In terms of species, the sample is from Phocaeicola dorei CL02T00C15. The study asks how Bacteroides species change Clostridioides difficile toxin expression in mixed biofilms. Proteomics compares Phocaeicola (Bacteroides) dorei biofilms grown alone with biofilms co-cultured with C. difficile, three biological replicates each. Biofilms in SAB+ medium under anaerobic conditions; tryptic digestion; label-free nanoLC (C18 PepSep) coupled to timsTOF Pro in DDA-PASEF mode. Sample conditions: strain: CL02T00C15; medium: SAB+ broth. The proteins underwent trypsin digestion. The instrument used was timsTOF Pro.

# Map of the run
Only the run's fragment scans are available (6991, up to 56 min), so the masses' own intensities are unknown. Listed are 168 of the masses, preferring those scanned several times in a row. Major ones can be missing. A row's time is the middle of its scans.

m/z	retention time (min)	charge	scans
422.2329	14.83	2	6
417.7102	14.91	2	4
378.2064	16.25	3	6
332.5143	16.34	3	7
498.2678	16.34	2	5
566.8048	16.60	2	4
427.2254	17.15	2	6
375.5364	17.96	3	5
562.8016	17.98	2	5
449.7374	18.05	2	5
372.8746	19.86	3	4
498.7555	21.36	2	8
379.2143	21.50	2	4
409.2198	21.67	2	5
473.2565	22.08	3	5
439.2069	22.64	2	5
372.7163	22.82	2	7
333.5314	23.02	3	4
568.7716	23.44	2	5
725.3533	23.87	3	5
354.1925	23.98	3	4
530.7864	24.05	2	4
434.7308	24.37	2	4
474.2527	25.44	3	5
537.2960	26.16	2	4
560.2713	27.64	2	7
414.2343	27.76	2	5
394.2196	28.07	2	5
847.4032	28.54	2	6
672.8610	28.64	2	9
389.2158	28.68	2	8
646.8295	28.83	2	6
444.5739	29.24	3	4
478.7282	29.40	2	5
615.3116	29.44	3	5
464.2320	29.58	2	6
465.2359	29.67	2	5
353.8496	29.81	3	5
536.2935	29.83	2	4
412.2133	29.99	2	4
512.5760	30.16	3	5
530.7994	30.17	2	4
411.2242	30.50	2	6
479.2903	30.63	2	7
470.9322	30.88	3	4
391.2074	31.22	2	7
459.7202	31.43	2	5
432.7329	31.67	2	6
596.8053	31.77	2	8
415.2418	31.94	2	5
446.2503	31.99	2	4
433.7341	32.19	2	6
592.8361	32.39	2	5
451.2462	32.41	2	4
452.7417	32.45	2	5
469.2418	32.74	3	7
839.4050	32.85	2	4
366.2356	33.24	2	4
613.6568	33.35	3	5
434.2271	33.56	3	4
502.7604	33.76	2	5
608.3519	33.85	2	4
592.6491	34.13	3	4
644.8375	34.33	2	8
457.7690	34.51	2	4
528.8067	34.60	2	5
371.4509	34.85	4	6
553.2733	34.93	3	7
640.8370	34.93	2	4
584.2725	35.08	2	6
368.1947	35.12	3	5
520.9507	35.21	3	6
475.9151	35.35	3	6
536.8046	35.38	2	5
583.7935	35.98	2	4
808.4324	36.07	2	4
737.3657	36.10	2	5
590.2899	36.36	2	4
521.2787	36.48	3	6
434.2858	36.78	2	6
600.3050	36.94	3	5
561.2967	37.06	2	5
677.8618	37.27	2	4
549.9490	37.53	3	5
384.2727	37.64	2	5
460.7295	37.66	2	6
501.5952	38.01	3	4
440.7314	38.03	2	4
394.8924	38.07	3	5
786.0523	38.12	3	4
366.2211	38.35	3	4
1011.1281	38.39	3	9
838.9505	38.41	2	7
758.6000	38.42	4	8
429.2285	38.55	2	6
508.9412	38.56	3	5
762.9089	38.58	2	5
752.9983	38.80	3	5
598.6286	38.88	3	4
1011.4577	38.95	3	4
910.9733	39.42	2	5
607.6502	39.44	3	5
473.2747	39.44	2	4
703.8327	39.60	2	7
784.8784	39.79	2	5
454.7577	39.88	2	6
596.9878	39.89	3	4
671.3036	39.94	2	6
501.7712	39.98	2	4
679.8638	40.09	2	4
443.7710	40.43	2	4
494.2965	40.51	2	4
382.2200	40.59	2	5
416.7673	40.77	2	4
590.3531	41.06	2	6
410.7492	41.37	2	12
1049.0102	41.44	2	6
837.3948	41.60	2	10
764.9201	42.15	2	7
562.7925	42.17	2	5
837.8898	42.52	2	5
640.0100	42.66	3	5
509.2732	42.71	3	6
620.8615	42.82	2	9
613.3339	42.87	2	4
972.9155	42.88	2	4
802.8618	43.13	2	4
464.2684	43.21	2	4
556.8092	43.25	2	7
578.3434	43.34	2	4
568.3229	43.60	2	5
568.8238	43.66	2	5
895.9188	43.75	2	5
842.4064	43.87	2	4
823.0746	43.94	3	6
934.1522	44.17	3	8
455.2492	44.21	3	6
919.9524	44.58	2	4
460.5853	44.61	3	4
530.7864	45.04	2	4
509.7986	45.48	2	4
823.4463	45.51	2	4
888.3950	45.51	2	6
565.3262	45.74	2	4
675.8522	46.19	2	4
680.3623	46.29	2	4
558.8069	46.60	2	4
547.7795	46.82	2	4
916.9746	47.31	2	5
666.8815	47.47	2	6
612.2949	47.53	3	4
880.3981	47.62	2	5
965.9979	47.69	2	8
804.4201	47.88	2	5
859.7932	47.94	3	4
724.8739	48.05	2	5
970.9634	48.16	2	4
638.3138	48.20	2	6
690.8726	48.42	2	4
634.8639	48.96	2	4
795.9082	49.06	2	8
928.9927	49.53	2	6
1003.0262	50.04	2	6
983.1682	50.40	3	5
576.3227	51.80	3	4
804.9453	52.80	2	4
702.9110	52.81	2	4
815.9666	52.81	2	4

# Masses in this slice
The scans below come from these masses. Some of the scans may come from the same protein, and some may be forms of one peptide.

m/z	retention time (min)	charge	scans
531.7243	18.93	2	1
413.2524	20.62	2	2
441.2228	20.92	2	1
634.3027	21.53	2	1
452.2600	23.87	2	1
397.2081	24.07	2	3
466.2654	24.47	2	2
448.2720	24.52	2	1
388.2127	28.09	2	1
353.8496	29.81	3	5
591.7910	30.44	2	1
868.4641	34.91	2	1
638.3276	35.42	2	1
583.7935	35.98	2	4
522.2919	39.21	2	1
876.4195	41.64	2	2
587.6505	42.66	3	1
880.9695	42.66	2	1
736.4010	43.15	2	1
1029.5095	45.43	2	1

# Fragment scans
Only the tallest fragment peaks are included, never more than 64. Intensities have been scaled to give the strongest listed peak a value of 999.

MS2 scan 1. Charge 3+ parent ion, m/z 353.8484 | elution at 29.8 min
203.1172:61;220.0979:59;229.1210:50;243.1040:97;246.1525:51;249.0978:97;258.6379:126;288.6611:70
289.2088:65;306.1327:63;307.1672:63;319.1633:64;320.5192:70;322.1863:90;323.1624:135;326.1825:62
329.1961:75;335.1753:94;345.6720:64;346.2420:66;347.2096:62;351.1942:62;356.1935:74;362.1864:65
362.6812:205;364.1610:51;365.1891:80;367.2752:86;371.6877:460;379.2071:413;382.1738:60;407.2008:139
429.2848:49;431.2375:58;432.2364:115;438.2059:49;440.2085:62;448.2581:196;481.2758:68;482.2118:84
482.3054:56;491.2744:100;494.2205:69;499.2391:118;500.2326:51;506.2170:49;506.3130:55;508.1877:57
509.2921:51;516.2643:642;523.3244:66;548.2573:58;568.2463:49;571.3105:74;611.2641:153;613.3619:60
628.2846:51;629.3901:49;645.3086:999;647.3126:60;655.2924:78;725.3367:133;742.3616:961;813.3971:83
Explained peaks:
322.19 → y2
379.21 → y3
516.26 → y4
258.64 → y4++
645.31 → y5
323.16 → y5++
742.36 → y6
371.69 → y6++
813.40 → y7
407.20 → y7++
362.19 → y3-NH3
499.24 → y4-NH3
628.28 → y5-NH3
725.34 → y6-NH3
362.68 → y6-H2O++
364.16 → internal PEH
568.25 → internal PEHGF
Candidate: VFAPEHGFR
Probability: 99%
Source protein: DUF1343 domain-containing protein (F2Y61_01380, A0A5M6A0S6)

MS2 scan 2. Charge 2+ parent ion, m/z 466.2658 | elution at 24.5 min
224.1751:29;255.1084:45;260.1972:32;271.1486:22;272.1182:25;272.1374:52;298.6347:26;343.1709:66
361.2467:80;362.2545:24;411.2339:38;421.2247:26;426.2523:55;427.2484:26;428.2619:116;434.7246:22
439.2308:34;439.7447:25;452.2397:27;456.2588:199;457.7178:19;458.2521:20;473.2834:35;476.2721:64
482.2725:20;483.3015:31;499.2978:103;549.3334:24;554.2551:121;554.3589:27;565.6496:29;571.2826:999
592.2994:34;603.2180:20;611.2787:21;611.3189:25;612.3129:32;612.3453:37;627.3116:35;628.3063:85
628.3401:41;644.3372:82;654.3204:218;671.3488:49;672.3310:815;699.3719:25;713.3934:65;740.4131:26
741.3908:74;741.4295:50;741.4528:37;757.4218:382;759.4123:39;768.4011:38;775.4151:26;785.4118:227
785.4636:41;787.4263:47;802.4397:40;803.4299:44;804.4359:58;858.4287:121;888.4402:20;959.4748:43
Explained peaks:
260.20 → y2
361.25 → y3
476.27 → y4
775.42 → y7
272.14 → b2
343.17 → b3
456.26 → b4
571.28 → b5
672.33 → b6
785.41 → b7
458.25 → y4-H2O
757.42 → y7-H2O
255.11 → b2-NH3
439.23 → b4-NH3
554.26 → b5-NH3
654.32 → b6-H2O
768.40 → b7-NH3
428.26 → a4
644.34 → a6
Candidate: RDAIDTLK
Probability: 99%
Source protein: Ribosome-recycling factor (frr, A0A076J0B7)

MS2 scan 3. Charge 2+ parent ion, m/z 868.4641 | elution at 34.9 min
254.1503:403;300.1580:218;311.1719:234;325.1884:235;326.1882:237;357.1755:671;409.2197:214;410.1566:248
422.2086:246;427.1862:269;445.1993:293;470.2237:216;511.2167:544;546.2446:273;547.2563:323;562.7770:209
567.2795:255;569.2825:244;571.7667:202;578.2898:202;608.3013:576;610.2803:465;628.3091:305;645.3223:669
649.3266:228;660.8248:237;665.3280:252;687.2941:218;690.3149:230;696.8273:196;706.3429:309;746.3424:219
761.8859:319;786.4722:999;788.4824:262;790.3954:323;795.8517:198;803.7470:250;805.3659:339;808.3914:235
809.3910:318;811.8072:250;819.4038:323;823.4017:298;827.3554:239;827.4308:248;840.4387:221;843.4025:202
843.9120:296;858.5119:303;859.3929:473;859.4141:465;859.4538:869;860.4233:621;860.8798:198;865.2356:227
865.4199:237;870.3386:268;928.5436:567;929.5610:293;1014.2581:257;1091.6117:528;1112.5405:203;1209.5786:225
Explained peaks:
786.47 → y8
928.54 → y10
1091.61 → y11
445.20 → b4
546.24 → b5
645.32 → b6
808.39 → b7
427.19 → b4-H2O
859.45 → precursor-H2O++
Candidate: QNTTTVYAAPGSTVVVK
Probability: 85%
Not ruled out: another sequence or form (confidence 15%)
Source protein: Vitellogenin II (CE91St7_25910, A0AA37KKB3)

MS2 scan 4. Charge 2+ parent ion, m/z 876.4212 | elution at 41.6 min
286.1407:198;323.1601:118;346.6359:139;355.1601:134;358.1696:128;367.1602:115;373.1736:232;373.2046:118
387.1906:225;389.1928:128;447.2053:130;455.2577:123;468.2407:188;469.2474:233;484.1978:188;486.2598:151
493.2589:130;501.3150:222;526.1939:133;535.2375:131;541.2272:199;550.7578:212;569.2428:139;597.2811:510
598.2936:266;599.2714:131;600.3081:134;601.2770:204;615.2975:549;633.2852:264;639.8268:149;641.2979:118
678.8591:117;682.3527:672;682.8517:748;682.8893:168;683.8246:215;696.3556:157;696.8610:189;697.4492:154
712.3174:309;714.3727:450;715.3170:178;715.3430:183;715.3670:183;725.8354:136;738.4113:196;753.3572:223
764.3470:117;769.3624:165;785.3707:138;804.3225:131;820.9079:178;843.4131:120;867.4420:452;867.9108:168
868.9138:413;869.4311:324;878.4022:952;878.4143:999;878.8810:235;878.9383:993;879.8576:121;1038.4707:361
Explained peaks:
633.29 → y5
1038.47 → y8
286.14 → b3
387.19 → b4
486.26 → b5
615.30 → b6
714.37 → b7
373.17 → y3-H2O
468.24 → b5-H2O
597.28 → b6-H2O
696.36 → b7-H2O
867.91 → precursor-NH3++
Candidate: IGDTVEVYIENQEDK
Probability: 90%
Source protein: Small ribosomal subunit protein bS1 (CE91St7_28950, A0A076IRF5)

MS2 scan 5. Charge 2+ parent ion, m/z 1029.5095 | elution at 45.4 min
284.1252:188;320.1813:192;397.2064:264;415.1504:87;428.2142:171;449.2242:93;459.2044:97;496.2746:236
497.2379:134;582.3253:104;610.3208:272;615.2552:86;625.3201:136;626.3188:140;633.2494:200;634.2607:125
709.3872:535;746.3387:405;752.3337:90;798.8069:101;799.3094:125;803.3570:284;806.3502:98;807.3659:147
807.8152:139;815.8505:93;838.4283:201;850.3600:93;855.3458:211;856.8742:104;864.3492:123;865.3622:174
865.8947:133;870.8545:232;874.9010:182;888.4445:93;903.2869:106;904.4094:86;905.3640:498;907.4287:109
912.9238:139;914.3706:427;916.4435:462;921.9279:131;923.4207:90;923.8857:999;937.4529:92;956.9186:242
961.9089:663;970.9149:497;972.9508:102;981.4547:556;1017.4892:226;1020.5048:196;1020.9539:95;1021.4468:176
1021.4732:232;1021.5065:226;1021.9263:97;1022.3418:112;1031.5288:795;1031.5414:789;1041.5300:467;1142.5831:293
Explained peaks:
1041.53 → y9
1142.58 → y10
937.45 → y17++
633.25 → b6
746.34 → b7
803.36 → b8
916.44 → b9
1017.49 → b10
888.44 → a9
1020.50 → precursor-H2O++
Candidate: AIMDSDLGITPENNGEIIR
Probability: 90%
Source protein: Ribosome-recycling factor (frr, A0A076J0B7)

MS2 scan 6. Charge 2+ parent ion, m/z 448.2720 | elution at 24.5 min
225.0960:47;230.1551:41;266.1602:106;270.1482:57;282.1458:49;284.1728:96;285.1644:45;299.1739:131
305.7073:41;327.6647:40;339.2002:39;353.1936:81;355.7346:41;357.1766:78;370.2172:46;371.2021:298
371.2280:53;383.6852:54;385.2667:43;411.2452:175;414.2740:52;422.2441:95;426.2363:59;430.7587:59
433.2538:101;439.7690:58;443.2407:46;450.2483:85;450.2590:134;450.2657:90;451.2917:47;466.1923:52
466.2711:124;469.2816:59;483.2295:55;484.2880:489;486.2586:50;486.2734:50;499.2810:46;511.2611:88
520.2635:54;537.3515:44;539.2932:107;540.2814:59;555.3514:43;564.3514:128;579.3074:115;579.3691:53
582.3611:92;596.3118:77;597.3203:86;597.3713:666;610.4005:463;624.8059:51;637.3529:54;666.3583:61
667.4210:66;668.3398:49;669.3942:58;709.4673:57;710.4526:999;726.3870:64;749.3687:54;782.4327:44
Explained peaks:
284.17 → y2
371.20 → y3
484.29 → y4
597.37 → y5
710.45 → y6
355.73 → y6++
299.17 → b3
266.16 → y2-H2O
353.19 → y3-H2O
466.27 → y4-H2O
579.37 → y5-H2O
411.25 → y7-NH3++
282.15 → b3-NH3
225.10 → internal SH
Candidate: GQLILSHK
Probability: 99%
Source protein: Small ribosomal subunit protein bS1 (CE91St7_28950, A0A076IRF5)

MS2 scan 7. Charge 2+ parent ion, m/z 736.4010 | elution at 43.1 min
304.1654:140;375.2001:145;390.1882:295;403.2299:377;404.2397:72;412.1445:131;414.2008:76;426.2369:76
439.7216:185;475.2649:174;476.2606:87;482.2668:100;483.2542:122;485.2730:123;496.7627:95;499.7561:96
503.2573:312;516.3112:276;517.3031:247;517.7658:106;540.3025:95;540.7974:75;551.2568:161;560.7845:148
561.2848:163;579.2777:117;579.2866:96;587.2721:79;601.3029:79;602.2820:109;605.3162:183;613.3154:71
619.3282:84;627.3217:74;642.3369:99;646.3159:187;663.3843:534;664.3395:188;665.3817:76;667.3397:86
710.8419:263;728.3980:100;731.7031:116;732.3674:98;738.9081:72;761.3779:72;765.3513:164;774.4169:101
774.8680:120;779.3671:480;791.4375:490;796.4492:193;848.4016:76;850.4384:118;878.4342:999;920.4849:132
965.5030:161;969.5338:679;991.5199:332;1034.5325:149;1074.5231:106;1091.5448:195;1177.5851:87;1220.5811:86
Explained peaks:
517.30 → y5
969.53 → y9
485.27 → y9++
304.17 → b3
375.20 → b4
503.26 → b5
476.26 → y9-H2O++
540.30 → y10-H2O++
540.80 → y10-NH3++
475.26 → a5
Candidate: FGVAQPNIQALEGK
Probability: 90%
Source protein: Multifunctional fusion protein (secF, A0A5C6K2E9)

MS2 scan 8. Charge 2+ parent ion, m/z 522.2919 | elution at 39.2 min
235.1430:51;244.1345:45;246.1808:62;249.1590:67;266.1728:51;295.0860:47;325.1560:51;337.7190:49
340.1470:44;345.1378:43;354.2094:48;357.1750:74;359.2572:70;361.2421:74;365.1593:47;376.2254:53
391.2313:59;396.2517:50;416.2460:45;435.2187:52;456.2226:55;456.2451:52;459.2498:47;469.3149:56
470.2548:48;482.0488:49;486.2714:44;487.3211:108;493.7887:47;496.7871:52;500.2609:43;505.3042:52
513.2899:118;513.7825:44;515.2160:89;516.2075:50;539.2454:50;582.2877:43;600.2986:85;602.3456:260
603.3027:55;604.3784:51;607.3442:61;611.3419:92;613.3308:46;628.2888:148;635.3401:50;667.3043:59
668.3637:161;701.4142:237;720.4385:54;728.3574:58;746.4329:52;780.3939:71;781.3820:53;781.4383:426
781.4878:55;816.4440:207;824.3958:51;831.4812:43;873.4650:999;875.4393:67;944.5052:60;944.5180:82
Explained peaks:
361.24 → y3
611.34 → y5
668.36 → y6
781.44 → y7
391.23 → y7++
944.51 → y8
376.23 → b3
235.14 → a2
513.29 → precursor-H2O++
513.78 → precursor-NH3++
Candidate: VYLGSYTLK
Probability: 99%
Source protein: Multifunctional fusion protein (secF, A0A5C6K2E9)

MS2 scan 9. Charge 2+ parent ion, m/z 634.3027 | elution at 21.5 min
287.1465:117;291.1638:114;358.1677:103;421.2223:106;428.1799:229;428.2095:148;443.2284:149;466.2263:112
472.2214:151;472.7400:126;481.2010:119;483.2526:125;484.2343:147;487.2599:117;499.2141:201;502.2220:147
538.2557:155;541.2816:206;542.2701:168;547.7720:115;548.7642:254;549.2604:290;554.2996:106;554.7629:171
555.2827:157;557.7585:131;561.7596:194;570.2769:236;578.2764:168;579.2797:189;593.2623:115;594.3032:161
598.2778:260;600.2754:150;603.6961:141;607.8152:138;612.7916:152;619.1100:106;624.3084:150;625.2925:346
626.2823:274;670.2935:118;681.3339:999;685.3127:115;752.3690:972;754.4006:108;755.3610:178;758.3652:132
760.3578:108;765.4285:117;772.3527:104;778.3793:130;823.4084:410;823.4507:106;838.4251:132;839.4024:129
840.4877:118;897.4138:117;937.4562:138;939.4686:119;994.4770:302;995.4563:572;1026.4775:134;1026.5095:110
Explained peaks:
624.31 → y5
681.33 → y6
752.37 → y7
823.41 → y8
937.46 → y9
994.48 → y10
428.18 → b5-NH3
499.21 → b6-NH3
626.28 → b8-H2O
625.29 → precursor-H2O++
Candidate: SSVGNAAGSAYQR
Probability: 99%
Source protein: Vitellogenin II (CE91St7_25910, A0AA37KKB3)

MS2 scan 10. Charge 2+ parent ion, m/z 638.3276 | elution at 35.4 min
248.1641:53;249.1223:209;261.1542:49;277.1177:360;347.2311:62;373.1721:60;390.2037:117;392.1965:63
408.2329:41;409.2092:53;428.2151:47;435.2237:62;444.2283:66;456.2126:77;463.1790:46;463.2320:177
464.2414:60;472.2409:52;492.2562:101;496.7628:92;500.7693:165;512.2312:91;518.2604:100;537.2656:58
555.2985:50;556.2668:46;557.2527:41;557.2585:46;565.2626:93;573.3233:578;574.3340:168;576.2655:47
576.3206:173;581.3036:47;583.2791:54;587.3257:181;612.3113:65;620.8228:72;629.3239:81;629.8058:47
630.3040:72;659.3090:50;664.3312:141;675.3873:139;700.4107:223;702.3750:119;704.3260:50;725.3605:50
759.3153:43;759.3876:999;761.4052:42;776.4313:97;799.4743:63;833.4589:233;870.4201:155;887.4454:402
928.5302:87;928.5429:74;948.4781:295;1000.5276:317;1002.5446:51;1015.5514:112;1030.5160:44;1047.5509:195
Explained peaks:
261.15 → y2
392.20 → y3
463.23 → y4
576.32 → y5
675.39 → y6
776.43 → y7
833.46 → y8
948.48 → y9
1047.55 → y10
408.23 → y8-H2O++
1030.52 → y10-NH3
583.28 → b6-H2O
629.32 → precursor-H2O++
373.17 → internal VDGT
Candidate: EVVDGTVIAMNK
Probability: 90%
Source protein: Small ribosomal subunit protein bS1 (CE91St7_28950, A0A076IRF5)
Another precursor seems to contribute: FELQGEPEVTK, charge 2, m/z 638.83; its peaks: b2 277.12, y3 347.23, b3 390.20, b4 518.26, y5 573.32, b6 704.33, y7 759.39, y8 887.45, y9 1000.53

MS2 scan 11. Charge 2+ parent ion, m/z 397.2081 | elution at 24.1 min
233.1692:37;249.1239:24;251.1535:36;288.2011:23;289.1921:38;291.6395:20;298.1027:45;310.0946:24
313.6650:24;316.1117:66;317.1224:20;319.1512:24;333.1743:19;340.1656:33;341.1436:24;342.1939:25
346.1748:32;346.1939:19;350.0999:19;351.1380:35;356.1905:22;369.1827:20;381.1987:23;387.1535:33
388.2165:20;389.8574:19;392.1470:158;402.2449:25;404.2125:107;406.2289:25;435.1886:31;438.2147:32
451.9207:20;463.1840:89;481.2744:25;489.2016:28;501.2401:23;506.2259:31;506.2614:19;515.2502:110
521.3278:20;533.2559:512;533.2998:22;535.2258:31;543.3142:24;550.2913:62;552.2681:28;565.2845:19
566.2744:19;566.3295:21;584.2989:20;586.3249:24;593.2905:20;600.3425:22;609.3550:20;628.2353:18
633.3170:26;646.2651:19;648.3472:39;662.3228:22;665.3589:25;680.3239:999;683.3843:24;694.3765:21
Explained peaks:
289.19 → y3
404.21 → y4
533.26 → y5
680.32 → y6
515.25 → y5-H2O
662.32 → y6-H2O
233.17 → a2
298.10 → internal EDA-H2O
316.11 → internal EDA
387.15 → internal EDAA
392.15 → internal FED
463.18 → internal FEDA
Candidate: IFEDAAK
Probability: 98%
Source protein: Small ribosomal subunit protein bS1 (CE91St7_28950, A0A076IRF5)

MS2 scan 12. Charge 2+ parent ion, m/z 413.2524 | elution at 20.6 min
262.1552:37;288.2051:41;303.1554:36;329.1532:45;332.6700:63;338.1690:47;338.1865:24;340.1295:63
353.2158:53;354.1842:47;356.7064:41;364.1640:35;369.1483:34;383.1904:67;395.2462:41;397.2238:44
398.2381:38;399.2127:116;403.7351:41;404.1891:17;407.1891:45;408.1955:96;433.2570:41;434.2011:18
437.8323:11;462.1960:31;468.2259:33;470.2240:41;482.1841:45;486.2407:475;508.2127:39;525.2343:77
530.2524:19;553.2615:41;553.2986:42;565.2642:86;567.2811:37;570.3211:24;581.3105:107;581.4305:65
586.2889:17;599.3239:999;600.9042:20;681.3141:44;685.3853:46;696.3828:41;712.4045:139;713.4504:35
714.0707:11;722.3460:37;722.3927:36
Explained peaks:
262.16 → y2
399.21 → y3
486.24 → y4
599.32 → y5
712.40 → y6
356.71 → y6++
468.23 → y4-H2O
581.31 → y5-H2O
Candidate: IILSHSR
Probability: 98%
Source protein: Small ribosomal subunit protein bS1 (CE91St7_28950, A0A076IRF5)

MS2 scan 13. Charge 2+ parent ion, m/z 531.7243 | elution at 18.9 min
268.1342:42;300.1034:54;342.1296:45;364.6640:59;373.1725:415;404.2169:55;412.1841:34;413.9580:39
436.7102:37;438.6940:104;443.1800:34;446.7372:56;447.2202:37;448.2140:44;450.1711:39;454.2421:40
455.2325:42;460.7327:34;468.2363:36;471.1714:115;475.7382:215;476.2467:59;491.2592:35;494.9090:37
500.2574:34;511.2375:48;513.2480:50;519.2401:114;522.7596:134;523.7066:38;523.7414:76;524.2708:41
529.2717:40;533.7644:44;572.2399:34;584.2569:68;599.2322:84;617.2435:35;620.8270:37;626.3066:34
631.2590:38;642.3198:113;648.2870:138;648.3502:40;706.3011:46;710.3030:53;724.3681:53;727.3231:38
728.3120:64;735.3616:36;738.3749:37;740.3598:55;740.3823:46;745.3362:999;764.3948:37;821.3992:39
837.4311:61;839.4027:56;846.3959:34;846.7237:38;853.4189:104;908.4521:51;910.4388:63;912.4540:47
Explained peaks:
404.22 → y3
519.24 → y4
648.29 → y5
745.34 → y6
373.17 → y6++
438.69 → y7++
631.26 → y5-NH3
727.32 → y6-H2O
728.31 → y6-NH3
364.66 → y6-NH3++
300.10 → b3-H2O
342.13 → internal PED
471.17 → internal PEDE
599.23 → internal PEDEQ
Candidate: EGMPEDEQK
Probability: 99%
Source protein: Ribosome-recycling factor (frr, A0A076J0B7)

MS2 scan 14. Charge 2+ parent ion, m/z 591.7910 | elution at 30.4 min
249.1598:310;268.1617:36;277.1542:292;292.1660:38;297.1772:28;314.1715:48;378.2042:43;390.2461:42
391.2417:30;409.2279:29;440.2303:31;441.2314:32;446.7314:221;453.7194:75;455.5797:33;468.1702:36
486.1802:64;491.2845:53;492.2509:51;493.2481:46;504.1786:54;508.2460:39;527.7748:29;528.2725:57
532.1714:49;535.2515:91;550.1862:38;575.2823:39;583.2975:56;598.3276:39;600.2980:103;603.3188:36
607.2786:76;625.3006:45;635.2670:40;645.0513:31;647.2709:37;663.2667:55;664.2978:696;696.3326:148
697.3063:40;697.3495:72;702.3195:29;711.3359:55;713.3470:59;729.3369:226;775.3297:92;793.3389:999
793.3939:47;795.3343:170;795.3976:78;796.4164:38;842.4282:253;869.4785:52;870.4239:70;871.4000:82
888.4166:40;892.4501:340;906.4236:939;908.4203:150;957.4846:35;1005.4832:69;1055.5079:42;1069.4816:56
Explained peaks:
492.25 → y4
607.28 → y5
664.30 → y6
793.34 → y7
906.42 → y8
453.72 → y8++
1069.48 → y9
535.25 → y9++
277.15 → b2
390.25 → b3
600.30 → y6-CH4SO
647.27 → y6-NH3
775.33 → y7-H2O
842.43 → y8-CH4SO
888.42 → y8-H2O
249.16 → a2
Candidate: LYIEGDM[Oxidation]TPK
Probability: 99%
Source protein: DUF1573 domain-containing protein (FSA04_01395, A0A5C6LJD8)

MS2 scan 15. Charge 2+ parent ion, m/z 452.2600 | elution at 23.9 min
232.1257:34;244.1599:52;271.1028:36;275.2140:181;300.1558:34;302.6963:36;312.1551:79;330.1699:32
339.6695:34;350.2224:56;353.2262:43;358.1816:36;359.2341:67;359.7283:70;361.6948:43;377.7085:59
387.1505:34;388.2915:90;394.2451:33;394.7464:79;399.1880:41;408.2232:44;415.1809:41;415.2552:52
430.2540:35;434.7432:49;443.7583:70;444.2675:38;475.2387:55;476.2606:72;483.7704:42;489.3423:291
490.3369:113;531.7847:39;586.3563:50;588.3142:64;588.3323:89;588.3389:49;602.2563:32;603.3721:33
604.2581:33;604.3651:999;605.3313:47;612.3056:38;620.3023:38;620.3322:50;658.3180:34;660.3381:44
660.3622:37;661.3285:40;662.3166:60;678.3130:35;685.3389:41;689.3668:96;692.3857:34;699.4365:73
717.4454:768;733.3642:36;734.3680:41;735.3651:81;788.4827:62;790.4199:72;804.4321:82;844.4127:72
Explained peaks:
388.29 → y3
489.34 → y4
604.37 → y5
717.45 → y6
359.23 → y6++
788.48 → y7
394.75 → y7++
300.16 → b3
415.18 → b4
586.36 → y5-H2O
699.44 → y6-H2O
350.22 → y6-H2O++
Candidate: DAIDTLKK
Probability: 99%
Source protein: Ribosome-recycling factor (frr, A0A076J0B7)

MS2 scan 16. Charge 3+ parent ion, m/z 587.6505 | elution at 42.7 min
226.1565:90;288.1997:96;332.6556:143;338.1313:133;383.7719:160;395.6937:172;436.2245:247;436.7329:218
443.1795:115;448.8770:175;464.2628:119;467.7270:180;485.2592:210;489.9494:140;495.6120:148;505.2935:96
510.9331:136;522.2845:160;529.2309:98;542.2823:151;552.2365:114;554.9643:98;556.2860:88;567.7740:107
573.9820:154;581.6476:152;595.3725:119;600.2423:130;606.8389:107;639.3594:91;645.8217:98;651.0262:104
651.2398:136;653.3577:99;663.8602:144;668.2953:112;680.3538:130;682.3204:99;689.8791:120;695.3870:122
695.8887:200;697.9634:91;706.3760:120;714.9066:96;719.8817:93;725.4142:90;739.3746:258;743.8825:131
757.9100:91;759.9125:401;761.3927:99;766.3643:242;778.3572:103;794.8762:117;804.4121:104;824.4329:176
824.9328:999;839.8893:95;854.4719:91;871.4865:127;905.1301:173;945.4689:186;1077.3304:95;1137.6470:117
Explained peaks:
695.39 → y12++
759.91 → y13++
824.43 → y14++
485.26 → b4
706.38 → b12++
581.65 → precursor-H2O+++
695.89 → y12++ isotope
Candidate: IEELLAEKDKEIMTV
Probability: 90%
Source protein: Ribosome-recycling factor (frr, A0A076J0B7)

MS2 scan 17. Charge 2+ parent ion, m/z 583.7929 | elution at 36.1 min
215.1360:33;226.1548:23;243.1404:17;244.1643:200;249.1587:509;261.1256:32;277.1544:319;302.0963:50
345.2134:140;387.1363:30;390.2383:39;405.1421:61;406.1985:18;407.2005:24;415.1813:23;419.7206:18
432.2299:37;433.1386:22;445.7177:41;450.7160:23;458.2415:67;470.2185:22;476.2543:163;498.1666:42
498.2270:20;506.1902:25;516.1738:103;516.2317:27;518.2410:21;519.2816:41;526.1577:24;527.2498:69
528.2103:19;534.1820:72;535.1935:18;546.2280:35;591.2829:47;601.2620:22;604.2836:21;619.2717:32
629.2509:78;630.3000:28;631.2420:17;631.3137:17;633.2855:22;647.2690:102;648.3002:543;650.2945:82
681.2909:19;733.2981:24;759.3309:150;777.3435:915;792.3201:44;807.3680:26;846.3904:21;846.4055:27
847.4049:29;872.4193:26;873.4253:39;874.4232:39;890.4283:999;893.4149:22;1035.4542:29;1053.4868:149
Compared with scan 14, this peptide measures about 16.00 Da lighter. Recurring here: scan 14's b2 and b3. Shifted by that mass: that scan's y4 to 476.25, y5 to 591.28, y6 to 648.30, y7 to 777.34, y8 to 890.43.
Explained peaks:
244.16 → y2
345.21 → y3
476.25 → y4
591.28 → y5
648.30 → y6
777.34 → y7
890.43 → y8
445.72 → y8++
1053.49 → y9
527.25 → y9++
277.15 → b2
390.24 → b3
519.28 → b4
226.15 → y2-H2O
458.24 → y4-H2O
759.33 → y7-H2O
872.42 → y8-H2O
518.24 → y9-H2O++
249.16 → a2
302.10 → internal EGD
405.14 → internal GDMT
406.20 → internal YIE
415.18 → internal IEGD
433.14 → internal EGDM
Candidate: LYIEGDMTPK
Probability: 99%
Source protein: DUF1573 domain-containing protein (FSA04_01395, A0A5C6LJD8)

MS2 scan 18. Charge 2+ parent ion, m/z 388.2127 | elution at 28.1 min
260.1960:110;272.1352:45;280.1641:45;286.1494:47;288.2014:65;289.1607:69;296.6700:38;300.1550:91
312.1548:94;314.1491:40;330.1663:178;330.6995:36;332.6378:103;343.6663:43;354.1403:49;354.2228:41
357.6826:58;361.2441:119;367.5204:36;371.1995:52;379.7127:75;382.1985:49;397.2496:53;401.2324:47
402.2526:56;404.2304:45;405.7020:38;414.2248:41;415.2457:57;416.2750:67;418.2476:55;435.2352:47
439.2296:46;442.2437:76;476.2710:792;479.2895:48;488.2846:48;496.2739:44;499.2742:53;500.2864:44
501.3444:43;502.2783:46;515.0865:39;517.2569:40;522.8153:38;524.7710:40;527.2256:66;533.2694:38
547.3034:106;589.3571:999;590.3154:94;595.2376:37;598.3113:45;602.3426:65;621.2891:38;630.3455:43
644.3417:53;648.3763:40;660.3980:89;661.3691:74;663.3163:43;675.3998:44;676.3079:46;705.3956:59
Against scan 15, the neutral mass is about 128.09 Da lighter. Recurring here: that scan's b3. Shifted by that mass: that scan's y3 to 260.20 (y2 here), y4 to 361.24 (y3 here), y5 to 476.27 (y4 here), y6 to 589.36 (y5 here), y7 to 660.40 (y6 here).
Explained peaks:
260.20 → y2
361.24 → y3
476.27 → y4
589.36 → y5
660.40 → y6
330.70 → y6++
300.16 → b3
312.15 → internal IDT-H2O
330.17 → internal IDT
Candidate: DAIDTLK
Probability: 95%
Source protein: Ribosome-recycling factor (frr, A0A076J0B7)

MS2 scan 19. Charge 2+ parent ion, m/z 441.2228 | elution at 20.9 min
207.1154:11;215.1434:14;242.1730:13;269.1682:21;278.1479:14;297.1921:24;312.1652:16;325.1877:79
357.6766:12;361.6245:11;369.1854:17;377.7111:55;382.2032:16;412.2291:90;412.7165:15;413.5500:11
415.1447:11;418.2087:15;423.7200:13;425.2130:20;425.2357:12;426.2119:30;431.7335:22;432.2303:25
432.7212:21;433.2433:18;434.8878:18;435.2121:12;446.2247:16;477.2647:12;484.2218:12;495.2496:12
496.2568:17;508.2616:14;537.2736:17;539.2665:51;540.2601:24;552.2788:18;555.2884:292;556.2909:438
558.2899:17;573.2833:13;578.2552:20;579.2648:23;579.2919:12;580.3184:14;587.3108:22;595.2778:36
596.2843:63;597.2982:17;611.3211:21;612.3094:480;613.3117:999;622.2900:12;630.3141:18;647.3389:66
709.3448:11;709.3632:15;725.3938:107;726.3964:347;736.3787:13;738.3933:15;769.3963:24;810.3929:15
Explained peaks:
647.34 → y6
810.39 → y7
630.31 → y6-NH3
207.12 → a2
Candidate: AYDGTLNK
Probability: 90%
Source protein: Small ribosomal subunit protein bS1 (CE91St7_28950, A0A076IRF5)

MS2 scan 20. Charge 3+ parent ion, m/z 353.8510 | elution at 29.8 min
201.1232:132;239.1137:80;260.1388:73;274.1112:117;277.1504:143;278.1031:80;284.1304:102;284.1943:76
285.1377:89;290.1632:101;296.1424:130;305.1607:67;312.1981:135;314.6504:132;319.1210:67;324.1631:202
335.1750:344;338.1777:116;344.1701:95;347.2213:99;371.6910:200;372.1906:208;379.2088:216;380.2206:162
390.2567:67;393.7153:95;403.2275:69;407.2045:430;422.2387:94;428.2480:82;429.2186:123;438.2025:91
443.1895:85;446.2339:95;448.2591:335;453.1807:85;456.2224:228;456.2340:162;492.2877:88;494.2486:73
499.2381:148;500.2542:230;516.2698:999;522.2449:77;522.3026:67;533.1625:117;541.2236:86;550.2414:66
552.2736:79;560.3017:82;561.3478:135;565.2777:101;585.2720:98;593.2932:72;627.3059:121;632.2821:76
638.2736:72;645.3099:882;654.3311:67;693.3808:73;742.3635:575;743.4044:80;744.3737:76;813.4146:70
Same precursor as scan 1 and at about the same time. The peaks in common include that scan's y3, y4, y5, y6, y6++ and y7++.
Explained peaks:
379.21 → y3
516.27 → y4
645.31 → y5
742.36 → y6
371.69 → y6++
407.20 → y7++
305.16 → y2-NH3
499.24 → y4-NH3
627.31 → y5-H2O
314.65 → y5-NH3++
Candidate: VFAPEHGFR
Probability: 99%
Source protein: DUF1343 domain-containing protein (F2Y61_01380, A0A5M6A0S6)
Another precursor seems to contribute: GSIIGMK, charge 2, m/z 353.20; its peaks: y3 335.18, b5 428.25, y4 448.26, y5 561.35

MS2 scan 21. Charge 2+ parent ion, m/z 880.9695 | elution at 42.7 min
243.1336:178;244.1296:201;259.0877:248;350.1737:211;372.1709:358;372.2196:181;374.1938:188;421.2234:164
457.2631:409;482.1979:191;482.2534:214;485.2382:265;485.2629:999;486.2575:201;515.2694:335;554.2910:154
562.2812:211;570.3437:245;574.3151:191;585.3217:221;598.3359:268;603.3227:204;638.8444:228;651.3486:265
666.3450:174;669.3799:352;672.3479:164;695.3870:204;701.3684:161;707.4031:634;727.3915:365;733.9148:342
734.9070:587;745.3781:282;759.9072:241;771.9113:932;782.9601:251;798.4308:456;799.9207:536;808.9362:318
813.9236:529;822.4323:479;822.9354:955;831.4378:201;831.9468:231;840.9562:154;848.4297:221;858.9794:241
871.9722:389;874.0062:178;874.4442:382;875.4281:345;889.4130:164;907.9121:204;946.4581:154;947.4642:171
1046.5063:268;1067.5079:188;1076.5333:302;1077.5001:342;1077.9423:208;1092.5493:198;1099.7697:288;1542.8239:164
Same neutral mass as scan 16, in a different charge state and at about the same time. Recurring here: that scan's b4, y12++ and y13++.
Explained peaks:
350.17 → y3
482.25 → y8++
1092.55 → y9
638.84 → y11++
695.39 → y12++
759.91 → y13++
243.13 → b2
372.17 → b3
485.26 → b4
598.34 → b5
669.38 → b6
798.43 → b7
585.32 → b10++
1542.82 → b13
771.91 → b13++
822.43 → b14++
813.92 → b14-NH3++
457.26 → a4
871.97 → precursor-H2O++
486.26 → internal DKEI
Candidate: IEELLAEKDKEIMTV
Probability: 99%
Source protein: Ribosome-recycling factor (frr, A0A076J0B7)

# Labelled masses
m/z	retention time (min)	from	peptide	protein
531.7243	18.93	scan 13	EGMPEDEQK	frr
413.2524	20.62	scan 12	IILSHSR	Small ribosomal subunit protein bS1 (A0A076IRF5)
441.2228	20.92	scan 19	AYDGTLNK	Small ribosomal subunit protein bS1 (A0A076IRF5)
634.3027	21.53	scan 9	SSVGNAAGSAYQR	Vitellogenin II (A0AA37KKB3)
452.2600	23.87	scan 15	DAIDTLKK	frr
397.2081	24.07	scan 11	IFEDAAK	Small ribosomal subunit protein bS1 (A0A076IRF5)
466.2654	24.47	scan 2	RDAIDTLK	frr
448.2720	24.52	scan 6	GQLILSHK	Small ribosomal subunit protein bS1 (A0A076IRF5)
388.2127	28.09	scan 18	DAIDTLK	frr
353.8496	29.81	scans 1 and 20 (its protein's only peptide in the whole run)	VFAPEHGFR	DUF1343 domain-containing protein (A0A5M6A0S6) (rests on one peptide)
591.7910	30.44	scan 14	LYIEGDM[Oxidation]TPK	DUF1573 domain-containing protein (A0A5C6LJD8)
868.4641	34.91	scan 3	QNTTTVYAAPGSTVVVK	Vitellogenin II (A0AA37KKB3)
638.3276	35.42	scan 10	EVVDGTVIAMNK	Small ribosomal subunit protein bS1 (A0A076IRF5)
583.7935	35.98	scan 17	LYIEGDMTPK	DUF1573 domain-containing protein (A0A5C6LJD8)
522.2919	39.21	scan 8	VYLGSYTLK	secF
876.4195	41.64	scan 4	IGDTVEVYIENQEDK	Small ribosomal subunit protein bS1 (A0A076IRF5)
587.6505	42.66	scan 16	IEELLAEKDKEIMTV	frr
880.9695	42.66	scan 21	IEELLAEKDKEIMTV	frr
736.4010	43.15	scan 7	FGVAQPNIQALEGK	secF
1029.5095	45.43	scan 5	AIMDSDLGITPENNGEIIR	frr

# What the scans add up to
- Scans 2, 5, 13, 15, 16, 18 and 21: 6 peptides of Ribosome-recycling factor (frr, A0A076J0B7). These scans cover residues 83-101, 135-143, 147-155 and 172-186 of its 186 residues.
- Scans 3 and 9: 2 peptides of Vitellogenin II (CE91St7_25910, A0AA37KKB3). These scans cover residues 96-112 and 420-432 of its 508 residues.
- Scans 4, 6, 10, 11, 12 and 19: 6 peptides of Small ribosomal subunit protein bS1 (CE91St7_28950, A0A076IRF5). These scans cover residues 35-42, 47-58, 86-100, 102-109 and 533-546 of its 598 residues.
- Scans 7 and 8: 2 peptides of Multifunctional fusion protein (secF, A0A5C6K2E9). These scans cover residues 54-62 and 186-199 of its 995 residues.